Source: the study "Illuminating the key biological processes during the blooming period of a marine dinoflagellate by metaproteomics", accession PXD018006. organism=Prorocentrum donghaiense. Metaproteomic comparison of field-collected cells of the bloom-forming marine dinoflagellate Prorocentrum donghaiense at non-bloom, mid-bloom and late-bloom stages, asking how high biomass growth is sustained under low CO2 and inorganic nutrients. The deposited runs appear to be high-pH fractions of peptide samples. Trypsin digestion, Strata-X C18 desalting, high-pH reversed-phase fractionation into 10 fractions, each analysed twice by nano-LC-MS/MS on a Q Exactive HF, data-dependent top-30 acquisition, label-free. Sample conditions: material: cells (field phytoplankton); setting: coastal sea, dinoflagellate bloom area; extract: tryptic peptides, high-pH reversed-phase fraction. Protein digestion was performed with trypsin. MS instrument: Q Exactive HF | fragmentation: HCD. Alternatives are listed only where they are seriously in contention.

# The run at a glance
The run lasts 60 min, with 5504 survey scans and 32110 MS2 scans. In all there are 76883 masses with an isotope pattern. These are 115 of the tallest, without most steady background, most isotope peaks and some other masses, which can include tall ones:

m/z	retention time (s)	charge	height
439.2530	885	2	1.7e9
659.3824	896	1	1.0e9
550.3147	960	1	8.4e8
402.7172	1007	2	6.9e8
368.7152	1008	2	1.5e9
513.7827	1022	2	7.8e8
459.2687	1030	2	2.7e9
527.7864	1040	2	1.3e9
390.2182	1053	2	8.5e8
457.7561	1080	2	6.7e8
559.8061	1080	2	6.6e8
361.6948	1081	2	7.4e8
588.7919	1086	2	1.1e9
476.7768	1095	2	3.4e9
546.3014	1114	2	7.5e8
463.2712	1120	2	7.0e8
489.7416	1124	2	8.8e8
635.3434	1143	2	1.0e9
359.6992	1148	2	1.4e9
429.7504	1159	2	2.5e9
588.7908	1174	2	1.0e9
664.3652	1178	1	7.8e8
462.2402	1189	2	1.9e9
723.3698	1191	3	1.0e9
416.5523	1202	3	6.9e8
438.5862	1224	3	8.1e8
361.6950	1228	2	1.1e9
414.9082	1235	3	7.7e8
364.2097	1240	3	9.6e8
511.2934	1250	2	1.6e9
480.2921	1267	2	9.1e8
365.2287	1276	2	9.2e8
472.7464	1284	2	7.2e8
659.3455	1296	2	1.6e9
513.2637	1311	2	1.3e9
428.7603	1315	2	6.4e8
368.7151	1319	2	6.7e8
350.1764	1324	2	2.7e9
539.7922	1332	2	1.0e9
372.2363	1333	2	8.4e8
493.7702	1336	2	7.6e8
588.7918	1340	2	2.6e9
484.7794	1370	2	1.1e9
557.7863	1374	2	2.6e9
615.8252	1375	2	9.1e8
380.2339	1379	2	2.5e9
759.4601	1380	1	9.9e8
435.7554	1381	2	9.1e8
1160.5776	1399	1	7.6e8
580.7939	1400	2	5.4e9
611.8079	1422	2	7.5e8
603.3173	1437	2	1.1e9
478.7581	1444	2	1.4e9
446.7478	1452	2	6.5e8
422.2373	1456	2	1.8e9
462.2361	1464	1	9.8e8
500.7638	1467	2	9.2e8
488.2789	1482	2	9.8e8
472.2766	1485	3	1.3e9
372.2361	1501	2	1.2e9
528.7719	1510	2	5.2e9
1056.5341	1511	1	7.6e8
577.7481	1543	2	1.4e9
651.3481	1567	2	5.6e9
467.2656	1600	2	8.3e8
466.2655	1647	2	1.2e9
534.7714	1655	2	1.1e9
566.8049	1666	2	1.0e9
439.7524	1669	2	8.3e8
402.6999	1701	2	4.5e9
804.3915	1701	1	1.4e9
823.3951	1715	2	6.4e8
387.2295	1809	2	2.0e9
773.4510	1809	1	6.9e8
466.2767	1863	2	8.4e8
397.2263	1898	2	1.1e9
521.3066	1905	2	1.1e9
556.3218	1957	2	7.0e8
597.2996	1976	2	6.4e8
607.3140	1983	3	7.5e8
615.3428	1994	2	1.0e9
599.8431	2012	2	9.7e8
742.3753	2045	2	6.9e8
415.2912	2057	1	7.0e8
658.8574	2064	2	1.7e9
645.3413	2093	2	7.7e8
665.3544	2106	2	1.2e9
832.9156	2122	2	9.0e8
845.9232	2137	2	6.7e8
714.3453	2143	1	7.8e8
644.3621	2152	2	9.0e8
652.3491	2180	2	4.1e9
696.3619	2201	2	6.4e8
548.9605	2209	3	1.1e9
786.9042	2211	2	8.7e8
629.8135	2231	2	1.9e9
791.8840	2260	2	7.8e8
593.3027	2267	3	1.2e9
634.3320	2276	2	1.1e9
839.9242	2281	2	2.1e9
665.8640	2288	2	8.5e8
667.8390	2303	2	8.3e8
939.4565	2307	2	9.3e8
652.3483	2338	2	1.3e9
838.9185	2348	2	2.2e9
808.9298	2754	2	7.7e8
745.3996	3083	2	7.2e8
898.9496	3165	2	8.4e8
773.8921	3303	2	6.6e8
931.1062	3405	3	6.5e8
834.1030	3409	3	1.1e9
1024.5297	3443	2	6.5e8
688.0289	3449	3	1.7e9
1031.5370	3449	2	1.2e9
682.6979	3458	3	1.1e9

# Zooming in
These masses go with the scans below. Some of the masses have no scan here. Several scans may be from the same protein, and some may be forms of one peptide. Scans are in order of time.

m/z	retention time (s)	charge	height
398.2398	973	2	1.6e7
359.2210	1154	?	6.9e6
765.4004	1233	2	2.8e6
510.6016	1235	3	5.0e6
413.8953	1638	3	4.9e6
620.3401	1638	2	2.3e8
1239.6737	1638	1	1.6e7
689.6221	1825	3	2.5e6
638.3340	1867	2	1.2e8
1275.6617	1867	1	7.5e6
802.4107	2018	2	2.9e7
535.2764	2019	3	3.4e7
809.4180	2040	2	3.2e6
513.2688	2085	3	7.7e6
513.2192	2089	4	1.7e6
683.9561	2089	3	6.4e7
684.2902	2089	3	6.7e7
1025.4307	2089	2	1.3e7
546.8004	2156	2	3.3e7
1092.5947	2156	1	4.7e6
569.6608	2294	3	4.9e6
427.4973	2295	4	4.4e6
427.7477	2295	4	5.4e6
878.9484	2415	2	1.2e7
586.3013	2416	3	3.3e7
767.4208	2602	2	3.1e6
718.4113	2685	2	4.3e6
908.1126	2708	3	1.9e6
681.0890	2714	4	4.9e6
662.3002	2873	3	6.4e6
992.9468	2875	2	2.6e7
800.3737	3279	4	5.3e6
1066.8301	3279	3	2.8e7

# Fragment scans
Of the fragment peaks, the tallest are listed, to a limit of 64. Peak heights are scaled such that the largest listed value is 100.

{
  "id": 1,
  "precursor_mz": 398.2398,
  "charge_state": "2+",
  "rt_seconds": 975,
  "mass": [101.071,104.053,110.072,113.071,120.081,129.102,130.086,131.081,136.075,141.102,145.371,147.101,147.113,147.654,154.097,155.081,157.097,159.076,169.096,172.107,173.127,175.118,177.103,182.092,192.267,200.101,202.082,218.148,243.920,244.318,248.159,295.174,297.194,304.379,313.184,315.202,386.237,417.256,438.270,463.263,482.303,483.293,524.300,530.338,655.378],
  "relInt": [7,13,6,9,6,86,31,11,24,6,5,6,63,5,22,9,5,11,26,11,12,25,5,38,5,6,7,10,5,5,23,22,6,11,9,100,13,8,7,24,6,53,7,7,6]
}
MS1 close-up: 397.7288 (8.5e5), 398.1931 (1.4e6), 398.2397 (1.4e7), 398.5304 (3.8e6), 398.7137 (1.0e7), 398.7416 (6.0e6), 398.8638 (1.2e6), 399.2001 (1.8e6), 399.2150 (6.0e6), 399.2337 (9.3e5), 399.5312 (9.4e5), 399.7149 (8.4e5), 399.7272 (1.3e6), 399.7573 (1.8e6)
First choice: KPSPAPAK
Reliability: favoured, 80%
Source protein: Uncharacterized protein (PCOR1329_LOCUS81870, A0ABN9Y2B9, Prorocentrum cordatum), if the peptide is right
Annotation:
ion	m/z
y1-H2O	129.102
y1-NH3	130.086
internal PA-CO	141.102
y1	147.113
internal PA	169.096
y2	218.148
b3-H2O	295.174
b3	313.184
y3	315.202
y4	386.237
b5-H2O	463.263
y5	483.293

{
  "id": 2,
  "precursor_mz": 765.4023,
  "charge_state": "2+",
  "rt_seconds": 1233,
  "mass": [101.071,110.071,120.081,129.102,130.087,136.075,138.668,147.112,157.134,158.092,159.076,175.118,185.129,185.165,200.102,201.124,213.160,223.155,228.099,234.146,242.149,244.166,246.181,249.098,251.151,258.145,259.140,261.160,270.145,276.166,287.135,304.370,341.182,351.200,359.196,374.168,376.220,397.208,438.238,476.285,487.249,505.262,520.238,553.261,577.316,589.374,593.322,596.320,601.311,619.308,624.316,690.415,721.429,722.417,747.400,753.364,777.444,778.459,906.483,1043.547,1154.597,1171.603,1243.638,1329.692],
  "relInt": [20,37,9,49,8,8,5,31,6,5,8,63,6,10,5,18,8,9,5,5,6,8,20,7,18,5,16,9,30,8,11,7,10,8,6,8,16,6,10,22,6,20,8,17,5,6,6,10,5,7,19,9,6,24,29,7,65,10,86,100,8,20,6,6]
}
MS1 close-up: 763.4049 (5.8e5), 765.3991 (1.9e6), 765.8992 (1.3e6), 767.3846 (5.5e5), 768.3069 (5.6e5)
First choice: LSSAQHESTLSLTR
Reliability: secure, 99%
Source protein: EGF-like domain-containing protein (PCOR1329_LOCUS46354, A0ABN9U983, Prorocentrum cordatum)
Annotation:
ion	m/z
Imm-Q	101.071
Imm-H	110.071
y1-NH3	158.092
internal SA	159.076
y1	175.118
internal AQ	200.102
b2	201.124
y2-NH3	259.140
b3-H2O	270.145
y2	276.166
internal SAQ	287.135
b4-H2O	341.182
b4	359.196
internal SSAQ	374.168
y4	476.285
b5	487.249
y5	589.374
b12-NH3++	619.308
b6	624.316
y6	690.415
b7	753.364
y7	777.444
y8	906.483
y9	1043.547
y10-NH3	1154.597
y10	1171.603
y12	1329.692

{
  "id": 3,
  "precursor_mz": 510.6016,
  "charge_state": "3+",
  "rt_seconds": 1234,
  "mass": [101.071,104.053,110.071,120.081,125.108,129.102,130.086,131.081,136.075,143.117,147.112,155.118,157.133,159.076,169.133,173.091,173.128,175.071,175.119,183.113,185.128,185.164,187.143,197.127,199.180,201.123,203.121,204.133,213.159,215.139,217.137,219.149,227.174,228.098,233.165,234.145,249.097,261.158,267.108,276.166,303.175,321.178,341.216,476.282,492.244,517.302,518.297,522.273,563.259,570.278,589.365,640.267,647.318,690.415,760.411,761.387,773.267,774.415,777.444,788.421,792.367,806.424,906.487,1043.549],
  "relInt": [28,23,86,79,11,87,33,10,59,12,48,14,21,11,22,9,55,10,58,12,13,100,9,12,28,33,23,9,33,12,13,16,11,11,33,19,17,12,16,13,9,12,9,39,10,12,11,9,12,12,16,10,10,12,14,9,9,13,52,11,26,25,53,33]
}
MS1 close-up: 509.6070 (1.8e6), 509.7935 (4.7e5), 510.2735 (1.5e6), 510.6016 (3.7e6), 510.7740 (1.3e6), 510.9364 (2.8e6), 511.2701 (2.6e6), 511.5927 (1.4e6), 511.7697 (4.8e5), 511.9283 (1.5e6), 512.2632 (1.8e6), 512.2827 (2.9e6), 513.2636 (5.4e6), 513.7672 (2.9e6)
Same neutral mass as scan 2, at another charge and at about the same time. Recurring here: scan 2's y1, y2, y4, y5, y6, y7, y8 and y9.
First choice: LSSAQHESTLSLTR
Reliability: secure, 99%
Source protein: EGF-like domain-containing protein (PCOR1329_LOCUS46354, A0ABN9U983, Prorocentrum cordatum)
Annotation:
ion	m/z
Imm-Q	101.071
Imm-H	110.071
a2	173.128
y1	175.119
b2-H2O	183.113
b2	201.123
y2	276.166
y4	476.282
y9++	522.273
y5	589.365
y6	690.415
y7	777.444
y8	906.487
y9	1043.549

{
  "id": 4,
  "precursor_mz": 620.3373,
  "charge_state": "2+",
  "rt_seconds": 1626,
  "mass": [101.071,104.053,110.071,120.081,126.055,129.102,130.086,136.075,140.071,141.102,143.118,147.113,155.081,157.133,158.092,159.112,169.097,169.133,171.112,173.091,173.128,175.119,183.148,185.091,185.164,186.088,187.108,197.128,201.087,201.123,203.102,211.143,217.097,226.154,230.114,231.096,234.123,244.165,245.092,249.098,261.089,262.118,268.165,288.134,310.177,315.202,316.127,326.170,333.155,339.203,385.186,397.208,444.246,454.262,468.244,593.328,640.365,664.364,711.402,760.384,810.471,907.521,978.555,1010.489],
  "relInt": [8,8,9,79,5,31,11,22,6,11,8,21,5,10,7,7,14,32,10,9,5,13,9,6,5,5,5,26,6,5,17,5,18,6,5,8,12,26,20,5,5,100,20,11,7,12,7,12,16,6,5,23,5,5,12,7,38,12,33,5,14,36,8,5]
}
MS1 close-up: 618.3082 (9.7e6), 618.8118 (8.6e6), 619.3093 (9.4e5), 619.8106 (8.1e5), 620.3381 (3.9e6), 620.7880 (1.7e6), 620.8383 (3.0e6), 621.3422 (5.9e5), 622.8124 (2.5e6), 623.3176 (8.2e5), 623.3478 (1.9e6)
First choice: FNAPVAPVEAPK
Reliability: secure, 99%
Source protein: RING-type domain-containing protein (PCOR1329_LOCUS72105, A0ABN9WZT0, Prorocentrum cordatum)
Annotation:
ion	m/z
Imm-F	120.081
y1-H2O	129.102
y1-NH3	130.086
internal AP-CO	141.102
internal VA-CO	143.118
y1	147.113
internal NA-CO	158.092
internal AP	169.097
internal PV-CO	169.133
internal VA	171.112
internal EA-CO	173.091
internal NA	186.088
internal PV	197.128
internal EA	201.087
y2-H2O	226.154
a2	234.123
y2	244.165
b2-NH3	245.092
b2	262.118
internal APV	268.165
y3	315.202
b3-NH3	316.127
internal PVE	326.170
b3	333.155
internal APVA	339.203
internal APVE	397.208
y4	444.246
y9++	454.262
internal PVAPVE	593.328
y6	640.365
y7	711.402
y8	810.471
y9	907.521
y10	978.555

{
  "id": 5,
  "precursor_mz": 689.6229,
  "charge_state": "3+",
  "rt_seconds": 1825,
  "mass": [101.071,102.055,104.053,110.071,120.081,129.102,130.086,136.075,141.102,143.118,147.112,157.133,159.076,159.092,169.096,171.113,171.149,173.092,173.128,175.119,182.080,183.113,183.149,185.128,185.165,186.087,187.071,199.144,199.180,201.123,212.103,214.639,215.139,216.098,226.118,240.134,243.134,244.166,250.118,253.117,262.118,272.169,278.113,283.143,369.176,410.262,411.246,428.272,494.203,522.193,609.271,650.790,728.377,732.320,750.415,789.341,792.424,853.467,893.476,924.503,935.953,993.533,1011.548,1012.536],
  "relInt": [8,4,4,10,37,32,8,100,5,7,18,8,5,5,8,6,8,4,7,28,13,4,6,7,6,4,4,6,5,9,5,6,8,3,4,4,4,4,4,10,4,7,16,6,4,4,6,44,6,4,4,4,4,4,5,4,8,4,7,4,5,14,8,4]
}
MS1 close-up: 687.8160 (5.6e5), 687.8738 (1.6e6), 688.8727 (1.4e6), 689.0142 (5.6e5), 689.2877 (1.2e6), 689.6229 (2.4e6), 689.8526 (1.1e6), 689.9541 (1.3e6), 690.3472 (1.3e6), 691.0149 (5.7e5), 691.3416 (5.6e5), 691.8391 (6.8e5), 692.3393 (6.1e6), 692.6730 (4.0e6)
First choice: GGYFNYM(ox)GMADDANDPRR at M+1
Reliability: uncertain, 55%
Source protein: Uncharacterized protein (PCOR1329_LOCUS57802, A0ABN9VJQ2, Prorocentrum cordatum), if the peptide is right
Annotation:
ion	m/z
Imm-M	104.053
Imm-F	120.081
Imm-Y	136.075
internal AD-CO	159.076
y1	175.119
internal AN	186.087
internal AD	187.071
y3++	214.639
a3	250.118
internal FN	262.118
b3	278.113
y3-H2O	410.262
y3-NH3	411.246
y3	428.272
b5-NH3	522.193
y11++	609.271
y6	728.377

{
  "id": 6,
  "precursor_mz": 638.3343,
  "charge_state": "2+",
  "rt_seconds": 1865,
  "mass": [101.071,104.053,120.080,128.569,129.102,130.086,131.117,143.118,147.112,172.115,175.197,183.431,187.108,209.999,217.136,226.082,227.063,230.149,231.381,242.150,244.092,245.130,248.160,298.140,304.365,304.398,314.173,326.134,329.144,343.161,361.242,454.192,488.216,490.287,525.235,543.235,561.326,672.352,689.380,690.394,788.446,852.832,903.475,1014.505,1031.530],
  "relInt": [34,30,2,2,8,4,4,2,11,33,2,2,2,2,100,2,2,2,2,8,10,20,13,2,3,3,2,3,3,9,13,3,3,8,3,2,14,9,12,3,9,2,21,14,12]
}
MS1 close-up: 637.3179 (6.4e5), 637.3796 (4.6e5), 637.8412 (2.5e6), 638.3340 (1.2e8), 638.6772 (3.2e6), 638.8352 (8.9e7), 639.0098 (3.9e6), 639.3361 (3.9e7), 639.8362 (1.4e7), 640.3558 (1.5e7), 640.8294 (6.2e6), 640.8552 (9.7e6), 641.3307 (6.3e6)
First choice: MLQDVQAELTK
Reliability: secure, 99%
Source protein: Uncharacterized protein (PCOR1329_LOCUS78555, A0ABN9XTB9, Prorocentrum cordatum)
Annotation:
ion	m/z
Imm-Q	101.071
Imm-M	104.053
y1-H2O	129.102
y1-NH3	130.086
y1	147.112
a2	217.136
y2-H2O	230.149
internal LQ	242.150
internal QD	244.092
b2	245.130
y2	248.160
internal AEL	314.173
internal QAE	329.144
internal QDV	343.161
y3	361.242
b4	488.216
y4	490.287
y5	561.326
y6-NH3	672.352
y6	689.380
y7	788.446
y8	903.475
y9-NH3	1014.505
y9	1031.530

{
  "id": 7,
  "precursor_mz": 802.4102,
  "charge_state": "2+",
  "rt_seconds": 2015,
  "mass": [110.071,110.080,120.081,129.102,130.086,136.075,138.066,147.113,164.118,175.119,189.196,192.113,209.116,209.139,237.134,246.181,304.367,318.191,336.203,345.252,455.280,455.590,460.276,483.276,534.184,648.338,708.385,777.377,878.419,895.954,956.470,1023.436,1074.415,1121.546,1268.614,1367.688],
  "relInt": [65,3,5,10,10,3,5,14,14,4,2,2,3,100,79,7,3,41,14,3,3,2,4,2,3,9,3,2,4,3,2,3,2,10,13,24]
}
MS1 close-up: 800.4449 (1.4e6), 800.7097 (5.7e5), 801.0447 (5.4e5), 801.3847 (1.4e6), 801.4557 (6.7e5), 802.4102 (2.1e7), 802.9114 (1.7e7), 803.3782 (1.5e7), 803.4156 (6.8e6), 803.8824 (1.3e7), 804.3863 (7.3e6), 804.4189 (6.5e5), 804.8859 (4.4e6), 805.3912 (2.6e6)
First choice: HVVFGSVTEGMDVVK
Reliability: secure, 99%
Source protein: Peptidyl-prolyl cis-trans isomerase (PCOR1329_LOCUS67469, A0ABN9WHS7, Prorocentrum cordatum)
Annotation:
ion	m/z
Imm-H	110.071
Imm-F	120.081
y1-H2O	129.102
y1-NH3	130.086
y1	147.113
a2	209.139
b2	237.134
y2	246.181
b3-H2O	318.191
b3	336.203
y3	345.252
y4	460.276
b4	483.276
y6	648.338
b7-H2O	708.385
y7	777.377
y8	878.419
b9	956.470
y11	1121.546
y12	1268.614
y13	1367.688

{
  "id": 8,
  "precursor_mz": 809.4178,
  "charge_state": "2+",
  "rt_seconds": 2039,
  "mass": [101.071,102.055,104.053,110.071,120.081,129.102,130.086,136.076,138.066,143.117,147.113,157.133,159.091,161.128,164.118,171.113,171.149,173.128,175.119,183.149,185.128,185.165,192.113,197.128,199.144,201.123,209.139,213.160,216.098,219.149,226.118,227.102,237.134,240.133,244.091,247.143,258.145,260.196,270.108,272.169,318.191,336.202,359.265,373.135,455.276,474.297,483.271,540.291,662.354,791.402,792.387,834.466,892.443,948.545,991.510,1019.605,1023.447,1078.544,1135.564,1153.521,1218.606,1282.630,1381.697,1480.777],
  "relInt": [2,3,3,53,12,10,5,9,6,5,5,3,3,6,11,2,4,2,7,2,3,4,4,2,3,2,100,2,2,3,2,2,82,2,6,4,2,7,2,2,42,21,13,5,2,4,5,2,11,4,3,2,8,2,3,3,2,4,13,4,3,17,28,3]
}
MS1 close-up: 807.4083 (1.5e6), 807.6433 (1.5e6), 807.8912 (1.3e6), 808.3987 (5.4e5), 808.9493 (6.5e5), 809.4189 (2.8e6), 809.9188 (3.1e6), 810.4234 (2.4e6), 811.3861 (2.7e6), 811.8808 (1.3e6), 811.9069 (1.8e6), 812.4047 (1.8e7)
First choice: unidentified

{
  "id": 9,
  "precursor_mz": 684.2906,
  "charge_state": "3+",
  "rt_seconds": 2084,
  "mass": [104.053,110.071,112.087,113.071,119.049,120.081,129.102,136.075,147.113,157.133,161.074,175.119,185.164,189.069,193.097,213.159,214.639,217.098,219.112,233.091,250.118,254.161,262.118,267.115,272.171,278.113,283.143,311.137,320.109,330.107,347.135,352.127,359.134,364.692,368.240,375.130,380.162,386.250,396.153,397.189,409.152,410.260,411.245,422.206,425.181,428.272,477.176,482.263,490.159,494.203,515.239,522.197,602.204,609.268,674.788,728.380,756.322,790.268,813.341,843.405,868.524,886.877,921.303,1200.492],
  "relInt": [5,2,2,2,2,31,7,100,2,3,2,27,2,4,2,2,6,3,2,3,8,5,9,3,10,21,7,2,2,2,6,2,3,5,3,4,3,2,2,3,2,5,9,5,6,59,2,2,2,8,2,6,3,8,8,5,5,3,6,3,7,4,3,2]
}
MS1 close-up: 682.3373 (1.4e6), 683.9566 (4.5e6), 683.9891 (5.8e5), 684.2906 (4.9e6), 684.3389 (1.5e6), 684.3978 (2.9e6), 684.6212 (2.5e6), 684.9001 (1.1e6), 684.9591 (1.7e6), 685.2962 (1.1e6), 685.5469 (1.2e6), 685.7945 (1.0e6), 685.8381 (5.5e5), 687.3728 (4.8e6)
First choice: GGYFNYMGMADDANDPRR at M+1
Reliability: secure, 99%
Source protein: Uncharacterized protein (PCOR1329_LOCUS57802, A0ABN9VJQ2, Prorocentrum cordatum)
Annotation:
ion	m/z
Imm-M	104.053
Imm-R-NH3	112.087
Imm-F	120.081
Imm-Y	136.075
internal MG-CO	161.074
y1	175.119
internal MG	189.069
y3++	214.639
a3	250.118
internal PR	254.161
internal FN	262.118
b3	278.113
internal YF-CO	283.143
internal YF	311.137
internal MGM	320.109
y6++	364.692
internal GMAD	375.130
a4	397.189
internal NYM	409.152
y3-H2O	410.260
y3-NH3	411.245
y7++	422.206
b4	425.181
y3	428.272
y9++	515.239
b5-NH3	522.197
y11++	609.268
y12++	674.788
y6	728.380
y13++	756.322
y14++	813.341
y7	843.405
y15++	886.877

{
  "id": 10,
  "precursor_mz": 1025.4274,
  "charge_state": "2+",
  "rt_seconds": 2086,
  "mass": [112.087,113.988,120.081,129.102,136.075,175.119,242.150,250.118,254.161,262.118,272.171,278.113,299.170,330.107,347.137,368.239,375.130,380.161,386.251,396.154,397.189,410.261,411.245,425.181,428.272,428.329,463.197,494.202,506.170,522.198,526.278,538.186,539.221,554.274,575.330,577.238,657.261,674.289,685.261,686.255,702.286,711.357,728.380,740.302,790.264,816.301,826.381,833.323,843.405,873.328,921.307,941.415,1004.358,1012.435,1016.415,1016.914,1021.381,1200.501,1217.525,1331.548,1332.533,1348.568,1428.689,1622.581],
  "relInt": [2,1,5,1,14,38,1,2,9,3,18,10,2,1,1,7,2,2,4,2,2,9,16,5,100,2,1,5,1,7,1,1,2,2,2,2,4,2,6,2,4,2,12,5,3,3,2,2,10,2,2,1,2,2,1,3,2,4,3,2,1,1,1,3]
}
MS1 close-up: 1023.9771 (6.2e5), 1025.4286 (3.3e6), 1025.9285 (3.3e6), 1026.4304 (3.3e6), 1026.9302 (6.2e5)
First choice: GGYFNYMGMADDANDPRR
Reliability: secure, 99%
Source protein: Uncharacterized protein (PCOR1329_LOCUS57802, A0ABN9VJQ2, Prorocentrum cordatum)
Annotation:
ion	m/z
Imm-R-NH3	112.087
Imm-F	120.081
Imm-Y	136.075
y1	175.119
a3	250.118
internal PR	254.161
internal FN	262.118
b3	278.113
internal GMAD	375.130
a4	397.189
y3-H2O	410.261
y3-NH3	411.245
b4	425.181
y3	428.272
b5-NH3	522.198
y4-NH3	526.278
b5	539.221
a6	674.289
b6-NH3	685.261
b6	702.286
y6-NH3	711.357
y6	728.380
b7-NH3	816.301
y7-NH3	826.381
b7	833.323
y7	843.405
b8-NH3	873.328
b9-NH3	1004.358
y9-NH3	1012.435
precursor-H2O++	1016.415
precursor-NH3++	1016.914
b9	1021.381
y11-NH3	1200.501
y11	1217.525
y12-NH3	1331.548
y12	1348.568
b15	1622.581

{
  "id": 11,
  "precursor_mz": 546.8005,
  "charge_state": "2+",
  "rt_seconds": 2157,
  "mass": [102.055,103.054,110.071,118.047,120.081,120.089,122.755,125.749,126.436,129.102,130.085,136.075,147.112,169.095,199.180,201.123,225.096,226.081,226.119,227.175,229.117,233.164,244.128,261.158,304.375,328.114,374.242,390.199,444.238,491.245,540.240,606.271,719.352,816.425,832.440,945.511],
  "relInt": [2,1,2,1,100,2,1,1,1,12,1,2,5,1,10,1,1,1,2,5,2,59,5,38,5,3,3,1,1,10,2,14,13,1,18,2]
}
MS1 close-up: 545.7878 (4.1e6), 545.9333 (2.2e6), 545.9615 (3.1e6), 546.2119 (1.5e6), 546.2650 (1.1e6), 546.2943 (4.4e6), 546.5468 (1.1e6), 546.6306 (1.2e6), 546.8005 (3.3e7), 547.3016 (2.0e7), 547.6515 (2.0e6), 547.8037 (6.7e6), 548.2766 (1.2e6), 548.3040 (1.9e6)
First choice: FLLIDTENK
Reliability: secure, 99%
Source protein: Mg-protoporphyrin IX chelatase (PCOR1329_LOCUS75905, A0ABN9XE13, Prorocentrum cordatum)
Annotation:
ion	m/z
Imm-E	102.055
Imm-F	120.081
y1-H2O	129.102
y1-NH3	130.085
y1	147.112
internal LL-CO	199.180
internal ID-CO	201.123
internal LL	227.175
internal ID	229.117
a2	233.164
y2-NH3	244.128
b2	261.158
b3	374.242
y3	390.199
y4	491.245
y5	606.271
y6	719.352
b7	832.440
y8	945.511

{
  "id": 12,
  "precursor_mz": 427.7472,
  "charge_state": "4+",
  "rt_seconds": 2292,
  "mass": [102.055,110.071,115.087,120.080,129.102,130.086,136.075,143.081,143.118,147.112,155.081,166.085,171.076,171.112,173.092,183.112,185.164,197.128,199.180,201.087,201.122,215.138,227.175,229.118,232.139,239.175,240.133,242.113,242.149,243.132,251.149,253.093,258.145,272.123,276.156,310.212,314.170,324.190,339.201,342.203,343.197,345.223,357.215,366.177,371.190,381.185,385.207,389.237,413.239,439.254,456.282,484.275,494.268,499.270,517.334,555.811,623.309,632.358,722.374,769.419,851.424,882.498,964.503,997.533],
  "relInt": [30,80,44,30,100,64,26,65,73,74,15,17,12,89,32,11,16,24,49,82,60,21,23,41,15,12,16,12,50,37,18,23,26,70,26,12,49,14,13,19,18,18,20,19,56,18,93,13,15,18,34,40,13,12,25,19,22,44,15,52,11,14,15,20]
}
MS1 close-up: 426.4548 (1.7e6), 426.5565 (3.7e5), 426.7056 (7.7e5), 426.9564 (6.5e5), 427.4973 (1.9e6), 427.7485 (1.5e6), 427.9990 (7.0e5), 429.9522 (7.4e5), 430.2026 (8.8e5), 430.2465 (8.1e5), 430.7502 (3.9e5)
First choice: VAAELILDIHDKLEK at M+1
Reliability: secure, 99%
Source protein: Eukaryotic translation initiation factor 3 subunit E N-terminal domain-containing protein (PCOR1329_LOCUS15089, A0ABN9QUK4, Prorocentrum cordatum)
Annotation:
ion	m/z
Imm-E	102.055
Imm-H	110.071
internal AA-CO	115.087
y1-H2O	129.102
y1-NH3	130.086
internal AA	143.081
a2	143.118
y1	147.112
b2	171.112
internal AE-CO	173.092
internal LI-CO	199.180
internal AE	201.087
internal LD-CO	201.122
internal EL-CO	215.138
internal LI	227.175
internal LD	229.118
b3	242.149
internal EL	243.132
internal IH	251.149
internal HD	253.093
y2-H2O	258.145
internal AAE	272.123
y2	276.156
internal AEL	314.170
internal ILD	342.203
a4	343.197
internal DKL	357.215
internal DIH	366.177
b4	371.190
internal HDK	381.185
y6++	385.207
y3	389.237
a5	456.282
b5	484.275
internal IHDK	494.268
y8++	499.270
y4	517.334
y9++	555.811
y5	632.358
y6	769.419
y7	882.498
y8	997.533

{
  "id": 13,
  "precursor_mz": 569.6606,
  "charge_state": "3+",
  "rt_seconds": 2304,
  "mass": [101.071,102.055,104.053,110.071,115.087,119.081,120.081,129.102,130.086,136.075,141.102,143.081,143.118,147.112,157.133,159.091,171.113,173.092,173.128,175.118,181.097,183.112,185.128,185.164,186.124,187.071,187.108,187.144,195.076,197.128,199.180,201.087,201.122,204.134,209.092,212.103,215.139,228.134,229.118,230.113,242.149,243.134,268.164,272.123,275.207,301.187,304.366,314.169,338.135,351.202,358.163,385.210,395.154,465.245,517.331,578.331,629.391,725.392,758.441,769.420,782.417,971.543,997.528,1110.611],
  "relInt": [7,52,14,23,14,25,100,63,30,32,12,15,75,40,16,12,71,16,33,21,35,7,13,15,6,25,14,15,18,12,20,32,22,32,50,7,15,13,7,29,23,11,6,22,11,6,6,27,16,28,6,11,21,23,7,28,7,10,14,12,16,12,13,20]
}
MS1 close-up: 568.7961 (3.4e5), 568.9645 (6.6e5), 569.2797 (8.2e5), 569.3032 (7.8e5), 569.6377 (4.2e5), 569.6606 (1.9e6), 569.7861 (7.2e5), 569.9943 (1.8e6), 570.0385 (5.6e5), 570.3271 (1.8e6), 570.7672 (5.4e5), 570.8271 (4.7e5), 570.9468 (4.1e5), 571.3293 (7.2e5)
First choice: VAAELILDIHDKLEK
Reliability: secure, 99%
Source protein: Eukaryotic translation initiation factor 3 subunit E N-terminal domain-containing protein (PCOR1329_LOCUS15089, A0ABN9QUK4, Prorocentrum cordatum)
Annotation:
ion	m/z
Imm-E	102.055
Imm-H	110.071
y1-H2O	129.102
y1-NH3	130.086
a2	143.118
y1	147.112
b2	171.113
b3	242.149
internal AAE	272.123
internal AEL	314.169
y6++	385.210
y4	517.331
y6	769.420
y8	997.528
y9	1110.611

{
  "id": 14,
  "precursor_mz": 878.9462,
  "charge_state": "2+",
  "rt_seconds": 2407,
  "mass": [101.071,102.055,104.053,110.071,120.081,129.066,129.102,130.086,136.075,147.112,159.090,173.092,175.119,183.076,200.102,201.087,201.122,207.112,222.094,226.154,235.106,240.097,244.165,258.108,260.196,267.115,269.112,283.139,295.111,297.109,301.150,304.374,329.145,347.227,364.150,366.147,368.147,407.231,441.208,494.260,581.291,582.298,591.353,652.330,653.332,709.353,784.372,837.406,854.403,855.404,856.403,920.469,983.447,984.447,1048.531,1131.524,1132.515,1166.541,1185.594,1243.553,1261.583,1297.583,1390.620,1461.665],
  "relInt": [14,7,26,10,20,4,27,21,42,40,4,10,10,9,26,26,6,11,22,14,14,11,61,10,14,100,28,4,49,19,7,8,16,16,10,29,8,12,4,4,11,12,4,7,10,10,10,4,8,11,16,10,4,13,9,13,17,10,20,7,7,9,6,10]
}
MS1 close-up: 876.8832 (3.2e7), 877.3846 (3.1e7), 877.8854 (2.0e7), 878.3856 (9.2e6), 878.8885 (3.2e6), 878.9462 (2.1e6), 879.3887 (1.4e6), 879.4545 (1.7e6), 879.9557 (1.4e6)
First choice: AQTSALHQAEEMLSIK
Reliability: secure, 99%
Source protein: Tubulin-specific chaperone A (PCOR1329_LOCUS28057, A0ABN9SCI3, Prorocentrum cordatum)
Annotation:
ion	m/z
Imm-Q	101.071
Imm-E	102.055
Imm-M	104.053
Imm-H	110.071
y1-H2O	129.102
y1-NH3	130.086
y1	147.112
b2-NH3	183.076
b2	200.102
y2	260.196
b3-H2O	283.139
b3	301.150
internal QAE	329.145
y3	347.227
b5-H2O	441.208
y5	591.353
b7	709.353
y8	920.469
y9	1048.531
b11	1166.541
y10	1185.594
b12	1297.583

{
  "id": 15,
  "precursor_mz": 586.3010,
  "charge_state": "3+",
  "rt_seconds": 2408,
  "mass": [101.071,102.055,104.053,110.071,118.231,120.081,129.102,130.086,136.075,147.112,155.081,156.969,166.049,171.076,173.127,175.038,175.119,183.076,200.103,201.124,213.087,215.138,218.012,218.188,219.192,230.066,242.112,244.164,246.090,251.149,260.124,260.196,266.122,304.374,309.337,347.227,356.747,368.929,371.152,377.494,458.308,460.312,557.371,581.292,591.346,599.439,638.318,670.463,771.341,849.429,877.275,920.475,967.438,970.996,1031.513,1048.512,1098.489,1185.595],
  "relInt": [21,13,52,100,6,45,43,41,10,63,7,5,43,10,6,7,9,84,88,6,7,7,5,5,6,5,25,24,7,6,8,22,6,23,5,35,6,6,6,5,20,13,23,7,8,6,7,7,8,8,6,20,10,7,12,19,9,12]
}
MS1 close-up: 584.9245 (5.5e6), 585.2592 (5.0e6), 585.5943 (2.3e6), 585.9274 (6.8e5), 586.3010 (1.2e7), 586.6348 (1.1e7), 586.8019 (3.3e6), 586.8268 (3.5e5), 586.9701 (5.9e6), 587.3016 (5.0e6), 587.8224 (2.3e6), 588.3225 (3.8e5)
Same neutral mass as scan 14, in a different charge state and at about the same time. Recurring here: scan 14's b2, y1, y2, y3, y5, y8 and y10.
First choice: AQTSALHQAEEMLSIK
Reliability: secure, 99%
Source protein: Tubulin-specific chaperone A (PCOR1329_LOCUS28057, A0ABN9SCI3, Prorocentrum cordatum)
Annotation:
ion	m/z
Imm-Q	101.071
Imm-E	102.055
Imm-M	104.053
Imm-H	110.071
y1-H2O	129.102
y1-NH3	130.086
y1	147.112
internal LS-CO	173.127
b2-NH3	183.076
b2	200.103
internal LS	201.124
internal TSA-H2O	242.112
internal LH	251.149
internal TSA	260.124
y2	260.196
internal HQ	266.122
y3	347.227
b4-NH3	371.152
y4	460.312
y5	591.346
y7	849.429
y8	920.475
y9-NH3	1031.513
y10	1185.595

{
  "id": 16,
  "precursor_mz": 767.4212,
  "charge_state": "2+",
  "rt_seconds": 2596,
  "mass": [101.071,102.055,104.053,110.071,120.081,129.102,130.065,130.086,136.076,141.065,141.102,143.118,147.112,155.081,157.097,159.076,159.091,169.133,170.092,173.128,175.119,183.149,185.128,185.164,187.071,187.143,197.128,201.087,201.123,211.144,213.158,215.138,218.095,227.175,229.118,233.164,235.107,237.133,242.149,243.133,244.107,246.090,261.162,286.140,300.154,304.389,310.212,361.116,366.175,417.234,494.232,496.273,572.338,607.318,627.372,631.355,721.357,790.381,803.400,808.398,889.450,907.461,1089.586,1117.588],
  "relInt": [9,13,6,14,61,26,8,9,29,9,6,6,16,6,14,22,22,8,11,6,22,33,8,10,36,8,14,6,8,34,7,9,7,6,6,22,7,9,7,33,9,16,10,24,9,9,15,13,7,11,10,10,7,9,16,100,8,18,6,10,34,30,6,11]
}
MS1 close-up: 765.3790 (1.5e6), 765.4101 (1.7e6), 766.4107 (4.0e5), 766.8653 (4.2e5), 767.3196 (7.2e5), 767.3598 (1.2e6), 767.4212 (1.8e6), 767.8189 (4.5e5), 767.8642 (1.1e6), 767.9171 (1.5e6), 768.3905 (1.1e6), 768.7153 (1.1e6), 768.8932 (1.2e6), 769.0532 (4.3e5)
First choice: VHEQLGGSVPIVGEL
Reliability: secure, 99%
Source protein: Uncharacterized protein (PMIC02512_LOCUS2091, A0A7S2X3Q8, Prorocentrum micans)
Annotation:
ion	m/z
Imm-Q	101.071
Imm-E	102.055
Imm-H	110.071
b2	237.133
y2-H2O	243.133
internal VGE	286.140
y3-H2O	300.154
internal VPI	310.212
b3	366.175
y4	417.234
b4	494.232
internal PIVGE	496.273
b5	607.318
y6	627.372
b7	721.357
b8-H2O	790.381
b8	808.398
b9-H2O	889.450
b9	907.461
b11	1117.588

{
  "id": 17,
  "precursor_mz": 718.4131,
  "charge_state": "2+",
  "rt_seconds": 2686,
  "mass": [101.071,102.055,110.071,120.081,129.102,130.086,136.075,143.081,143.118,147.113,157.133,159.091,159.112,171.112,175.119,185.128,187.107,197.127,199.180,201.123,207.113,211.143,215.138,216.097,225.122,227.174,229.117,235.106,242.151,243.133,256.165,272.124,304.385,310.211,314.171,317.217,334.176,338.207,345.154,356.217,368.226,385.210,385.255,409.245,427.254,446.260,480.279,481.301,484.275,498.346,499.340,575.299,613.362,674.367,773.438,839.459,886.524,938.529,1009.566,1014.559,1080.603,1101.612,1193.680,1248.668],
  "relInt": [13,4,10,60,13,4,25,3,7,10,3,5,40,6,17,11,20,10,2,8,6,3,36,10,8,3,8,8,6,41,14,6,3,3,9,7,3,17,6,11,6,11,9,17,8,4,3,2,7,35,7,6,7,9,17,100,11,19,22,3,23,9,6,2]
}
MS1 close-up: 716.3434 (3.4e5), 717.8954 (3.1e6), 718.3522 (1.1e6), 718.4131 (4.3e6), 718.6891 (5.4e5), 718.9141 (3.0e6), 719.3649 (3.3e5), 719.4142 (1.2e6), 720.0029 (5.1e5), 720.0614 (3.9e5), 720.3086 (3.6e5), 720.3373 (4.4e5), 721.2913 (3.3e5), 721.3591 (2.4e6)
First choice: no confident match

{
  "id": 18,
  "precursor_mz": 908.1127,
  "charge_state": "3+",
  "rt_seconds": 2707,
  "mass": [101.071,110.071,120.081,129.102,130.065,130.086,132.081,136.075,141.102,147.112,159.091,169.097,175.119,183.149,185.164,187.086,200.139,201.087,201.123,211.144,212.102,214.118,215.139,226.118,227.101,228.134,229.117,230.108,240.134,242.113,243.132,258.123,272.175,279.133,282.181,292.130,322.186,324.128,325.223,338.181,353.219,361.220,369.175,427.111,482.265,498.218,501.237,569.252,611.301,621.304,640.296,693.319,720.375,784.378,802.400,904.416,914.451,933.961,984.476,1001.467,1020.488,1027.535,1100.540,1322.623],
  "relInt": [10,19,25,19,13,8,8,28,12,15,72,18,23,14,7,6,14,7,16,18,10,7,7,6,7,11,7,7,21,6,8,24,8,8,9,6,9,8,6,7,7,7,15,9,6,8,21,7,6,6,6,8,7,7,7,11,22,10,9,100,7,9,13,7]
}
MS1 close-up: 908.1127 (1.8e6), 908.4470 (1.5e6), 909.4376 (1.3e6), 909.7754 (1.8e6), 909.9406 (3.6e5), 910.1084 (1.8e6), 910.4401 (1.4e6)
First choice: LPAAEEAATPEFVETHLGHVMESVR at M+2
Reliability: secure, 99%
Source protein: Uroporphyrinogen decarboxylase (URO-D) domain-containing protein (PCOR1329_LOCUS36692, A0ABN9T8T9, Prorocentrum cordatum)
Annotation:
ion	m/z
Imm-H	110.071
Imm-F	120.081
y1	175.119
a2	183.149
b2	211.144
internal PAA	240.134
b3	282.181
a4	325.223
b4	353.219
y3	361.220
internal PAAE	369.175
b5	482.265
internal PAAEE	498.218
b6	611.301
y5	621.304
y6	720.375
y8	914.451
y16++	933.961
y17++	984.476
y9	1027.535

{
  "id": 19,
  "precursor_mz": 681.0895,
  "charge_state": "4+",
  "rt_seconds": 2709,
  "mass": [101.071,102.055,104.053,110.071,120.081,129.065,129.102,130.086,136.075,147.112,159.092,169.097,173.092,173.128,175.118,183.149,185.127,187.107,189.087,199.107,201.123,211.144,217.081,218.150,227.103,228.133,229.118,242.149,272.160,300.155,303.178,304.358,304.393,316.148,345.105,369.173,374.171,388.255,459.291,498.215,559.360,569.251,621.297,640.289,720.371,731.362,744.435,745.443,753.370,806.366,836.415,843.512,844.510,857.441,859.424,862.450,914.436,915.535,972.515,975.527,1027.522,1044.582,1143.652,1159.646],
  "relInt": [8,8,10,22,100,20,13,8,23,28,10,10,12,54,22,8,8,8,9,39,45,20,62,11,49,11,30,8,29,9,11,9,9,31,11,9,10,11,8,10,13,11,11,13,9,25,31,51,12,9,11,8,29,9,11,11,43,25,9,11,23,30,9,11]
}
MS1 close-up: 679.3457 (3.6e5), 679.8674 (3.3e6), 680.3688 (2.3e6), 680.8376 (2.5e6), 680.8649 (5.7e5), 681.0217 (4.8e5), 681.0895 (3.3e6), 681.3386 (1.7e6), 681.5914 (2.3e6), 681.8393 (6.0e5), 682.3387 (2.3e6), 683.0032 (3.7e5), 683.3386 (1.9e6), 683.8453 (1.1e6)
First choice: LPAAEEAATPEFVETHLGHVMESVR at M+1
Reliability: probable, 90%
Source protein: Uroporphyrinogen decarboxylase (URO-D) domain-containing protein (PCOR1329_LOCUS36692, A0ABN9T8T9, Prorocentrum cordatum)
Annotation:
ion	m/z
Imm-E	102.055
Imm-M	104.053
Imm-H	110.071
Imm-F	120.081
y1	175.118
a2	183.149
b2	211.144
internal ESV	316.148
internal PAAE	369.173
internal PEF	374.171
internal PAAEE	498.215
internal PAAEEA	569.251
y5	621.297
y6	720.371
b8	753.370
b9-H2O	836.415
y7	857.441
y8	914.436
y9	1027.522

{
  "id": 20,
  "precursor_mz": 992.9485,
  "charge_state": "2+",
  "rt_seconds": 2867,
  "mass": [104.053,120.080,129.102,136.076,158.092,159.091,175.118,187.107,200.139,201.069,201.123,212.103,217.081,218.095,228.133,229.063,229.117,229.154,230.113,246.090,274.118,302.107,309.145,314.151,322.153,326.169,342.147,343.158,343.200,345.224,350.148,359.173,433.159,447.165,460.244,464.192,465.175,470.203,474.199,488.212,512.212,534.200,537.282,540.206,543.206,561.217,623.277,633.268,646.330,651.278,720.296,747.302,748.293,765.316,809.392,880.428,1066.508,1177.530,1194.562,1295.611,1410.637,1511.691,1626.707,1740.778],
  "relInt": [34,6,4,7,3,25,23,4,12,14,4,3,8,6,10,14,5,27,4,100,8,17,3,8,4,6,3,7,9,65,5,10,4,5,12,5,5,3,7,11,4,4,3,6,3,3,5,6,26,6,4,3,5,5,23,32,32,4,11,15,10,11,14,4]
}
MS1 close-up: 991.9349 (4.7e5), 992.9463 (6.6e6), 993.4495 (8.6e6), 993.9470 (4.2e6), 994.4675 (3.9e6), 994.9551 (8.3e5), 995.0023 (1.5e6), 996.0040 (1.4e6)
First choice: MNIDTDTQWAYWDGIR
Reliability: secure, 99%
Source protein: fructose-bisphosphate aldolase (PCOR1329_LOCUS16674, A0ABN9R3E2, Prorocentrum cordatum)
Annotation:
ion	m/z
Imm-M	104.053
Imm-Y	136.076
y1-NH3	158.092
Imm-W	159.091
y1	175.118
internal NI-CO	200.139
internal ID-CO	201.123
internal TQ-H2O	212.103
internal DT	217.081
a2	218.095
internal NI	228.133
b2-NH3	229.063
internal ID	229.117
internal TQ	230.113
b2	246.090
internal YW-CO	322.153
b3-NH3	342.147
internal NID	343.158
y3	345.224
internal YW	350.148
b3	359.173
internal DTDT	433.159
internal YWD	465.175
b4	474.199
y5	646.330
y6	809.392
y7	880.428
y8	1066.508
y9-NH3	1177.530
y9	1194.562
y10	1295.611
y11	1410.637
y12	1511.691
y13	1626.707

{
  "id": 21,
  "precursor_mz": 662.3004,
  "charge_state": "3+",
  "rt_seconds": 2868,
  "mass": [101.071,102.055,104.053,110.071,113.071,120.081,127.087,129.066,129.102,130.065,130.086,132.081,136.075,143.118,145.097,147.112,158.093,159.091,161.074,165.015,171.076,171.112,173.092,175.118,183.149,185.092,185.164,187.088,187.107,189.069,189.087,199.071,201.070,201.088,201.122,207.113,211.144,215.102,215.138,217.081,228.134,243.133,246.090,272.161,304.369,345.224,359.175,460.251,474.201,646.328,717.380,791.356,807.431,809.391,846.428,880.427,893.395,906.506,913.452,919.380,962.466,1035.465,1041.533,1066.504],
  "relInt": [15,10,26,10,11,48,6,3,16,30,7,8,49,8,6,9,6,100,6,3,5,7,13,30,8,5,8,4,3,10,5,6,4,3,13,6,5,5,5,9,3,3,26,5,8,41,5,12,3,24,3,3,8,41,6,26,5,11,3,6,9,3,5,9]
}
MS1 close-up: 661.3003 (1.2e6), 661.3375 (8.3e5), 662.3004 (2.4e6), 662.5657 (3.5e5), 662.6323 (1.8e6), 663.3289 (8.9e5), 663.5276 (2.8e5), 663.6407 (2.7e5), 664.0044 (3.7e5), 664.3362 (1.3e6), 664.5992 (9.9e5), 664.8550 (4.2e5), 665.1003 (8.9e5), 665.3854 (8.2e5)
Same neutral mass as scan 20, in a different charge state and at about the same time. Shared peaks include that scan's b3, b4, y1, y3, y5, y6, y7 and y8.
First choice: MNIDTDTQWAYWDGIR
Reliability: secure, 99%
Source protein: fructose-bisphosphate aldolase (PCOR1329_LOCUS16674, A0ABN9R3E2, Prorocentrum cordatum)
Annotation:
ion	m/z
Imm-Q	101.071
Imm-M	104.053
Imm-Y	136.075
internal GI-CO	143.118
y1-NH3	158.093
Imm-W	159.091
internal GI	171.112
y1	175.118
internal DT-CO	189.087
internal DT-H2O	199.071
internal DT	217.081
internal NI	228.134
b2	246.090
y3	345.224
b3	359.175
y4	460.251
b4	474.201
y5	646.328
y6	809.391
y7	880.427
b8	919.380
y8	1066.504

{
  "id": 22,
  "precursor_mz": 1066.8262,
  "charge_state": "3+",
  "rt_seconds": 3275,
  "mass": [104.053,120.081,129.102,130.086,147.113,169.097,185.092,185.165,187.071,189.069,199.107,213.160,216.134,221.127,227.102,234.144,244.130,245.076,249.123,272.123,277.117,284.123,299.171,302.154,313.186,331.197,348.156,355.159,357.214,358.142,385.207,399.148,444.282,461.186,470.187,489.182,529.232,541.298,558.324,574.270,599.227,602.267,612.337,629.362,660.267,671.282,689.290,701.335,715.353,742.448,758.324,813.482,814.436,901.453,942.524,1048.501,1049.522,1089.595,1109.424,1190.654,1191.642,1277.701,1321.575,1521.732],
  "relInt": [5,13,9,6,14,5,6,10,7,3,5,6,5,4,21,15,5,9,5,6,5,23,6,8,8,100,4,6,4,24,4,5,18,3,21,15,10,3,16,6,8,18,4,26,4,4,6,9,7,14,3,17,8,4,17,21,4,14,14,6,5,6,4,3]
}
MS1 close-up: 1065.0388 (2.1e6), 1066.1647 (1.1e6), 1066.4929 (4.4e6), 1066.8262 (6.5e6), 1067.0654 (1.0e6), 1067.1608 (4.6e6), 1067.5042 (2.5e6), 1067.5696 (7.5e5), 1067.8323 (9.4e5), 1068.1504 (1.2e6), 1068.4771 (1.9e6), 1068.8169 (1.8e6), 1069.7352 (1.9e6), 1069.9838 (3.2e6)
First choice: LVPEMMLSSMSDPADADESTFEALANLPSK at M+2
Reliability: secure, 99%
Source protein: UspA domain-containing protein (PCOR1329_LOCUS29984, A0ABN9SIZ3, Prorocentrum cordatum)
Annotation:
ion	m/z
Imm-M	104.053
Imm-F	120.081
y1-H2O	129.102
y1-NH3	130.086
y1	147.113
internal PA	169.097
internal PS	185.092
a2	185.165
internal AD	187.071
internal PE-CO	199.107
b2	213.160
y2-H2O	216.134
internal TF-CO	221.127
internal PE	227.102
y2	234.144
internal DE	245.076
internal TF	249.123
internal FE	277.117
internal DPA	284.123
internal LAN	299.171
y3-H2O	313.186
y3	331.197
internal FEA	348.156
internal PADA	355.159
internal PEM	358.142
internal EALA	385.207
internal DPAD	399.148
y4	444.282
internal PADAD	470.187
internal PEMM	489.182
y5-NH3	541.298
y5	558.324
internal PADADE	599.227
internal PEMML	602.267
y6-NH3	612.337
y6	629.362
b6	701.335
y7	742.448
y8	813.482
b8	901.453
y9	942.524
y10	1089.595
y11	1190.654
b12	1321.575
y14	1521.732

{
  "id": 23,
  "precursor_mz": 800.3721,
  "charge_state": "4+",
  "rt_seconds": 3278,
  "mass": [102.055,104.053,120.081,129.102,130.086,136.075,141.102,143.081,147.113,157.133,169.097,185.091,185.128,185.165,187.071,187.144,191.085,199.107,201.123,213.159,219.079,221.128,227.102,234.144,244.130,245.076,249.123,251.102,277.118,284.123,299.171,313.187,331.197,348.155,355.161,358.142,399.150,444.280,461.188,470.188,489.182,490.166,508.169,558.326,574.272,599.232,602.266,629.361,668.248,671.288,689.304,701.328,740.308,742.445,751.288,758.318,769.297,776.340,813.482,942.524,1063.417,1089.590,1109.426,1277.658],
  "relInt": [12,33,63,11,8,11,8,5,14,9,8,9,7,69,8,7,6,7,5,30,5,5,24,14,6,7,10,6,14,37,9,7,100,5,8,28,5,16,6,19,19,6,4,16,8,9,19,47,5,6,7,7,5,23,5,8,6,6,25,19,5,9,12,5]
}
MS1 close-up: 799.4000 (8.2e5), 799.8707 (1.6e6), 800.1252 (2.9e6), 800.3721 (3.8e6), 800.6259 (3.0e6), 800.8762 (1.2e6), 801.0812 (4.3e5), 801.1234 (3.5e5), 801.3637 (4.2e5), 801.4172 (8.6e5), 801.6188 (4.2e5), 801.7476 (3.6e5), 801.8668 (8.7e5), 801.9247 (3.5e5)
First choice: LVPEMMLSSMSDPADADESTFEALANLPSK at M+2
Reliability: probable, 90%
Source protein: UspA domain-containing protein (PCOR1329_LOCUS29984, A0ABN9SIZ3, Prorocentrum cordatum)
Annotation:
ion	m/z
Imm-E	102.055
Imm-M	104.053
Imm-F	120.081
y1-H2O	129.102
y1-NH3	130.086
internal PA-CO	141.102
y1	147.113
internal AL-CO	157.133
internal PA	169.097
internal PS	185.091
internal AL	185.128
a2	185.165
internal AD	187.071
internal SM-CO	191.085
internal PE-CO	199.107
internal LS	201.123
b2	213.159
internal SM	219.079
internal TF-CO	221.128
internal PE	227.102
y2	234.144
internal DE	245.076
internal TF	249.123
internal FE	277.118
internal DPA	284.123
internal LAN	299.171
y3-H2O	313.187
y3	331.197
internal FEA	348.155
internal PADA	355.161
internal PEM	358.142
internal DPAD	399.150
y4	444.280
internal PADAD	470.188
internal PEMM	489.182
y5	558.326
internal PADADE	599.232
internal PEMML	602.266
y6	629.361
b6	701.328
y7	742.445
y8	813.482
y9	942.524
y10	1089.590

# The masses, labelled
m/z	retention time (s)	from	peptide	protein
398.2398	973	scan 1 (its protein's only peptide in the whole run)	KPSPAPAK (uncertain)	Uncharacterized protein (A0ABN9Y2B9), if the peptide is right (rests on one peptide)
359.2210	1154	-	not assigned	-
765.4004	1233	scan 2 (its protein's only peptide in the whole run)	LSSAQHESTLSLTR	EGF-like domain-containing protein (A0ABN9U983) (rests on one peptide)
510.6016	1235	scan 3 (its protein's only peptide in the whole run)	LSSAQHESTLSLTR	EGF-like domain-containing protein (A0ABN9U983) (rests on one peptide)
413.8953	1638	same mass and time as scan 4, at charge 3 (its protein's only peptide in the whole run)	FNAPVAPVEAPK	RING-type domain-containing protein (A0ABN9WZT0) (rests on one peptide)
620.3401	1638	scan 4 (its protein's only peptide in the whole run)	FNAPVAPVEAPK	RING-type domain-containing protein (A0ABN9WZT0) (rests on one peptide)
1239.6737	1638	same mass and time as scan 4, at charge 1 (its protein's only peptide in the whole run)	FNAPVAPVEAPK	RING-type domain-containing protein (A0ABN9WZT0) (rests on one peptide)
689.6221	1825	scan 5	GGYFNYM(ox)GMADDANDPRR at M+1 (uncertain)	Uncharacterized protein (A0ABN9VJQ2), if the peptide is right
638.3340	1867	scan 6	MLQDVQAELTK	Uncharacterized protein (A0ABN9XTB9)
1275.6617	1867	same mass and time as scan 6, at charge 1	MLQDVQAELTK	Uncharacterized protein (A0ABN9XTB9)
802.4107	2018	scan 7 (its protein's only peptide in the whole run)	HVVFGSVTEGMDVVK	Peptidyl-prolyl cis-trans isomerase (A0ABN9WHS7) (rests on one peptide)
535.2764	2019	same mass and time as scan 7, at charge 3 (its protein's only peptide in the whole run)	HVVFGSVTEGMDVVK	Peptidyl-prolyl cis-trans isomerase (A0ABN9WHS7) (rests on one peptide)
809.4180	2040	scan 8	not assigned	-
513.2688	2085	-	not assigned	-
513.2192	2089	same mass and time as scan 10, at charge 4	GGYFNYMGMADDANDPRR	Uncharacterized protein (A0ABN9VJQ2)
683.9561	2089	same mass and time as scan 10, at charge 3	GGYFNYMGMADDANDPRR	Uncharacterized protein (A0ABN9VJQ2)
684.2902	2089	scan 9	GGYFNYMGMADDANDPRR at M+1	Uncharacterized protein (A0ABN9VJQ2)
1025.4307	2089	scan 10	GGYFNYMGMADDANDPRR	Uncharacterized protein (A0ABN9VJQ2)
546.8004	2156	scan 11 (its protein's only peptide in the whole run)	FLLIDTENK	Mg-protoporphyrin IX chelatase (A0ABN9XE13) (rests on one peptide)
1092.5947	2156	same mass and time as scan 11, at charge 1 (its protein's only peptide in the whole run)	FLLIDTENK	Mg-protoporphyrin IX chelatase (A0ABN9XE13) (rests on one peptide)
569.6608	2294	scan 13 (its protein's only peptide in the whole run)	VAAELILDIHDKLEK	Eukaryotic translation initiation factor 3 subunit E N-terminal domain-containing protein (A0ABN9QUK4) (rests on one peptide)
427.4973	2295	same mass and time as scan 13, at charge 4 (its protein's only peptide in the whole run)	VAAELILDIHDKLEK	Eukaryotic translation initiation factor 3 subunit E N-terminal domain-containing protein (A0ABN9QUK4) (rests on one peptide)
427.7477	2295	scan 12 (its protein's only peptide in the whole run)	VAAELILDIHDKLEK at M+1	Eukaryotic translation initiation factor 3 subunit E N-terminal domain-containing protein (A0ABN9QUK4) (rests on one peptide)
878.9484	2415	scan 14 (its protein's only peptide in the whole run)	AQTSALHQAEEMLSIK	Tubulin-specific chaperone A (A0ABN9SCI3) (rests on one peptide)
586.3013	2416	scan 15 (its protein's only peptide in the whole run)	AQTSALHQAEEMLSIK	Tubulin-specific chaperone A (A0ABN9SCI3) (rests on one peptide)
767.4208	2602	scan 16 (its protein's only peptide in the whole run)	VHEQLGGSVPIVGEL	Uncharacterized protein (A0A7S2X3Q8) (rests on one peptide)
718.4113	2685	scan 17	not assigned	-
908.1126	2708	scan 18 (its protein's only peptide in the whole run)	LPAAEEAATPEFVETHLGHVMESVR at M+2	Uroporphyrinogen decarboxylase (URO-D) domain-containing protein (A0ABN9T8T9) (rests on one peptide)
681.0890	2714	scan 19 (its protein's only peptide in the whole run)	LPAAEEAATPEFVETHLGHVMESVR at M+1	Uroporphyrinogen decarboxylase (URO-D) domain-containing protein (A0ABN9T8T9) (rests on one peptide)
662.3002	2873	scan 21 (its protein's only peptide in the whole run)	MNIDTDTQWAYWDGIR	fructose-bisphosphate aldolase (A0ABN9R3E2) (rests on one peptide)
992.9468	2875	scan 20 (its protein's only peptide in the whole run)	MNIDTDTQWAYWDGIR	fructose-bisphosphate aldolase (A0ABN9R3E2) (rests on one peptide)
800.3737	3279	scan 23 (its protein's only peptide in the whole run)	LVPEMMLSSMSDPADADESTFEALANLPSK at M+2	UspA domain-containing protein (A0ABN9SIZ3) (rests on one peptide)
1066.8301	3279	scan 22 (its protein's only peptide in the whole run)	LVPEMMLSSMSDPADADESTFEALANLPSK at M+2	UspA domain-containing protein (A0ABN9SIZ3) (rests on one peptide)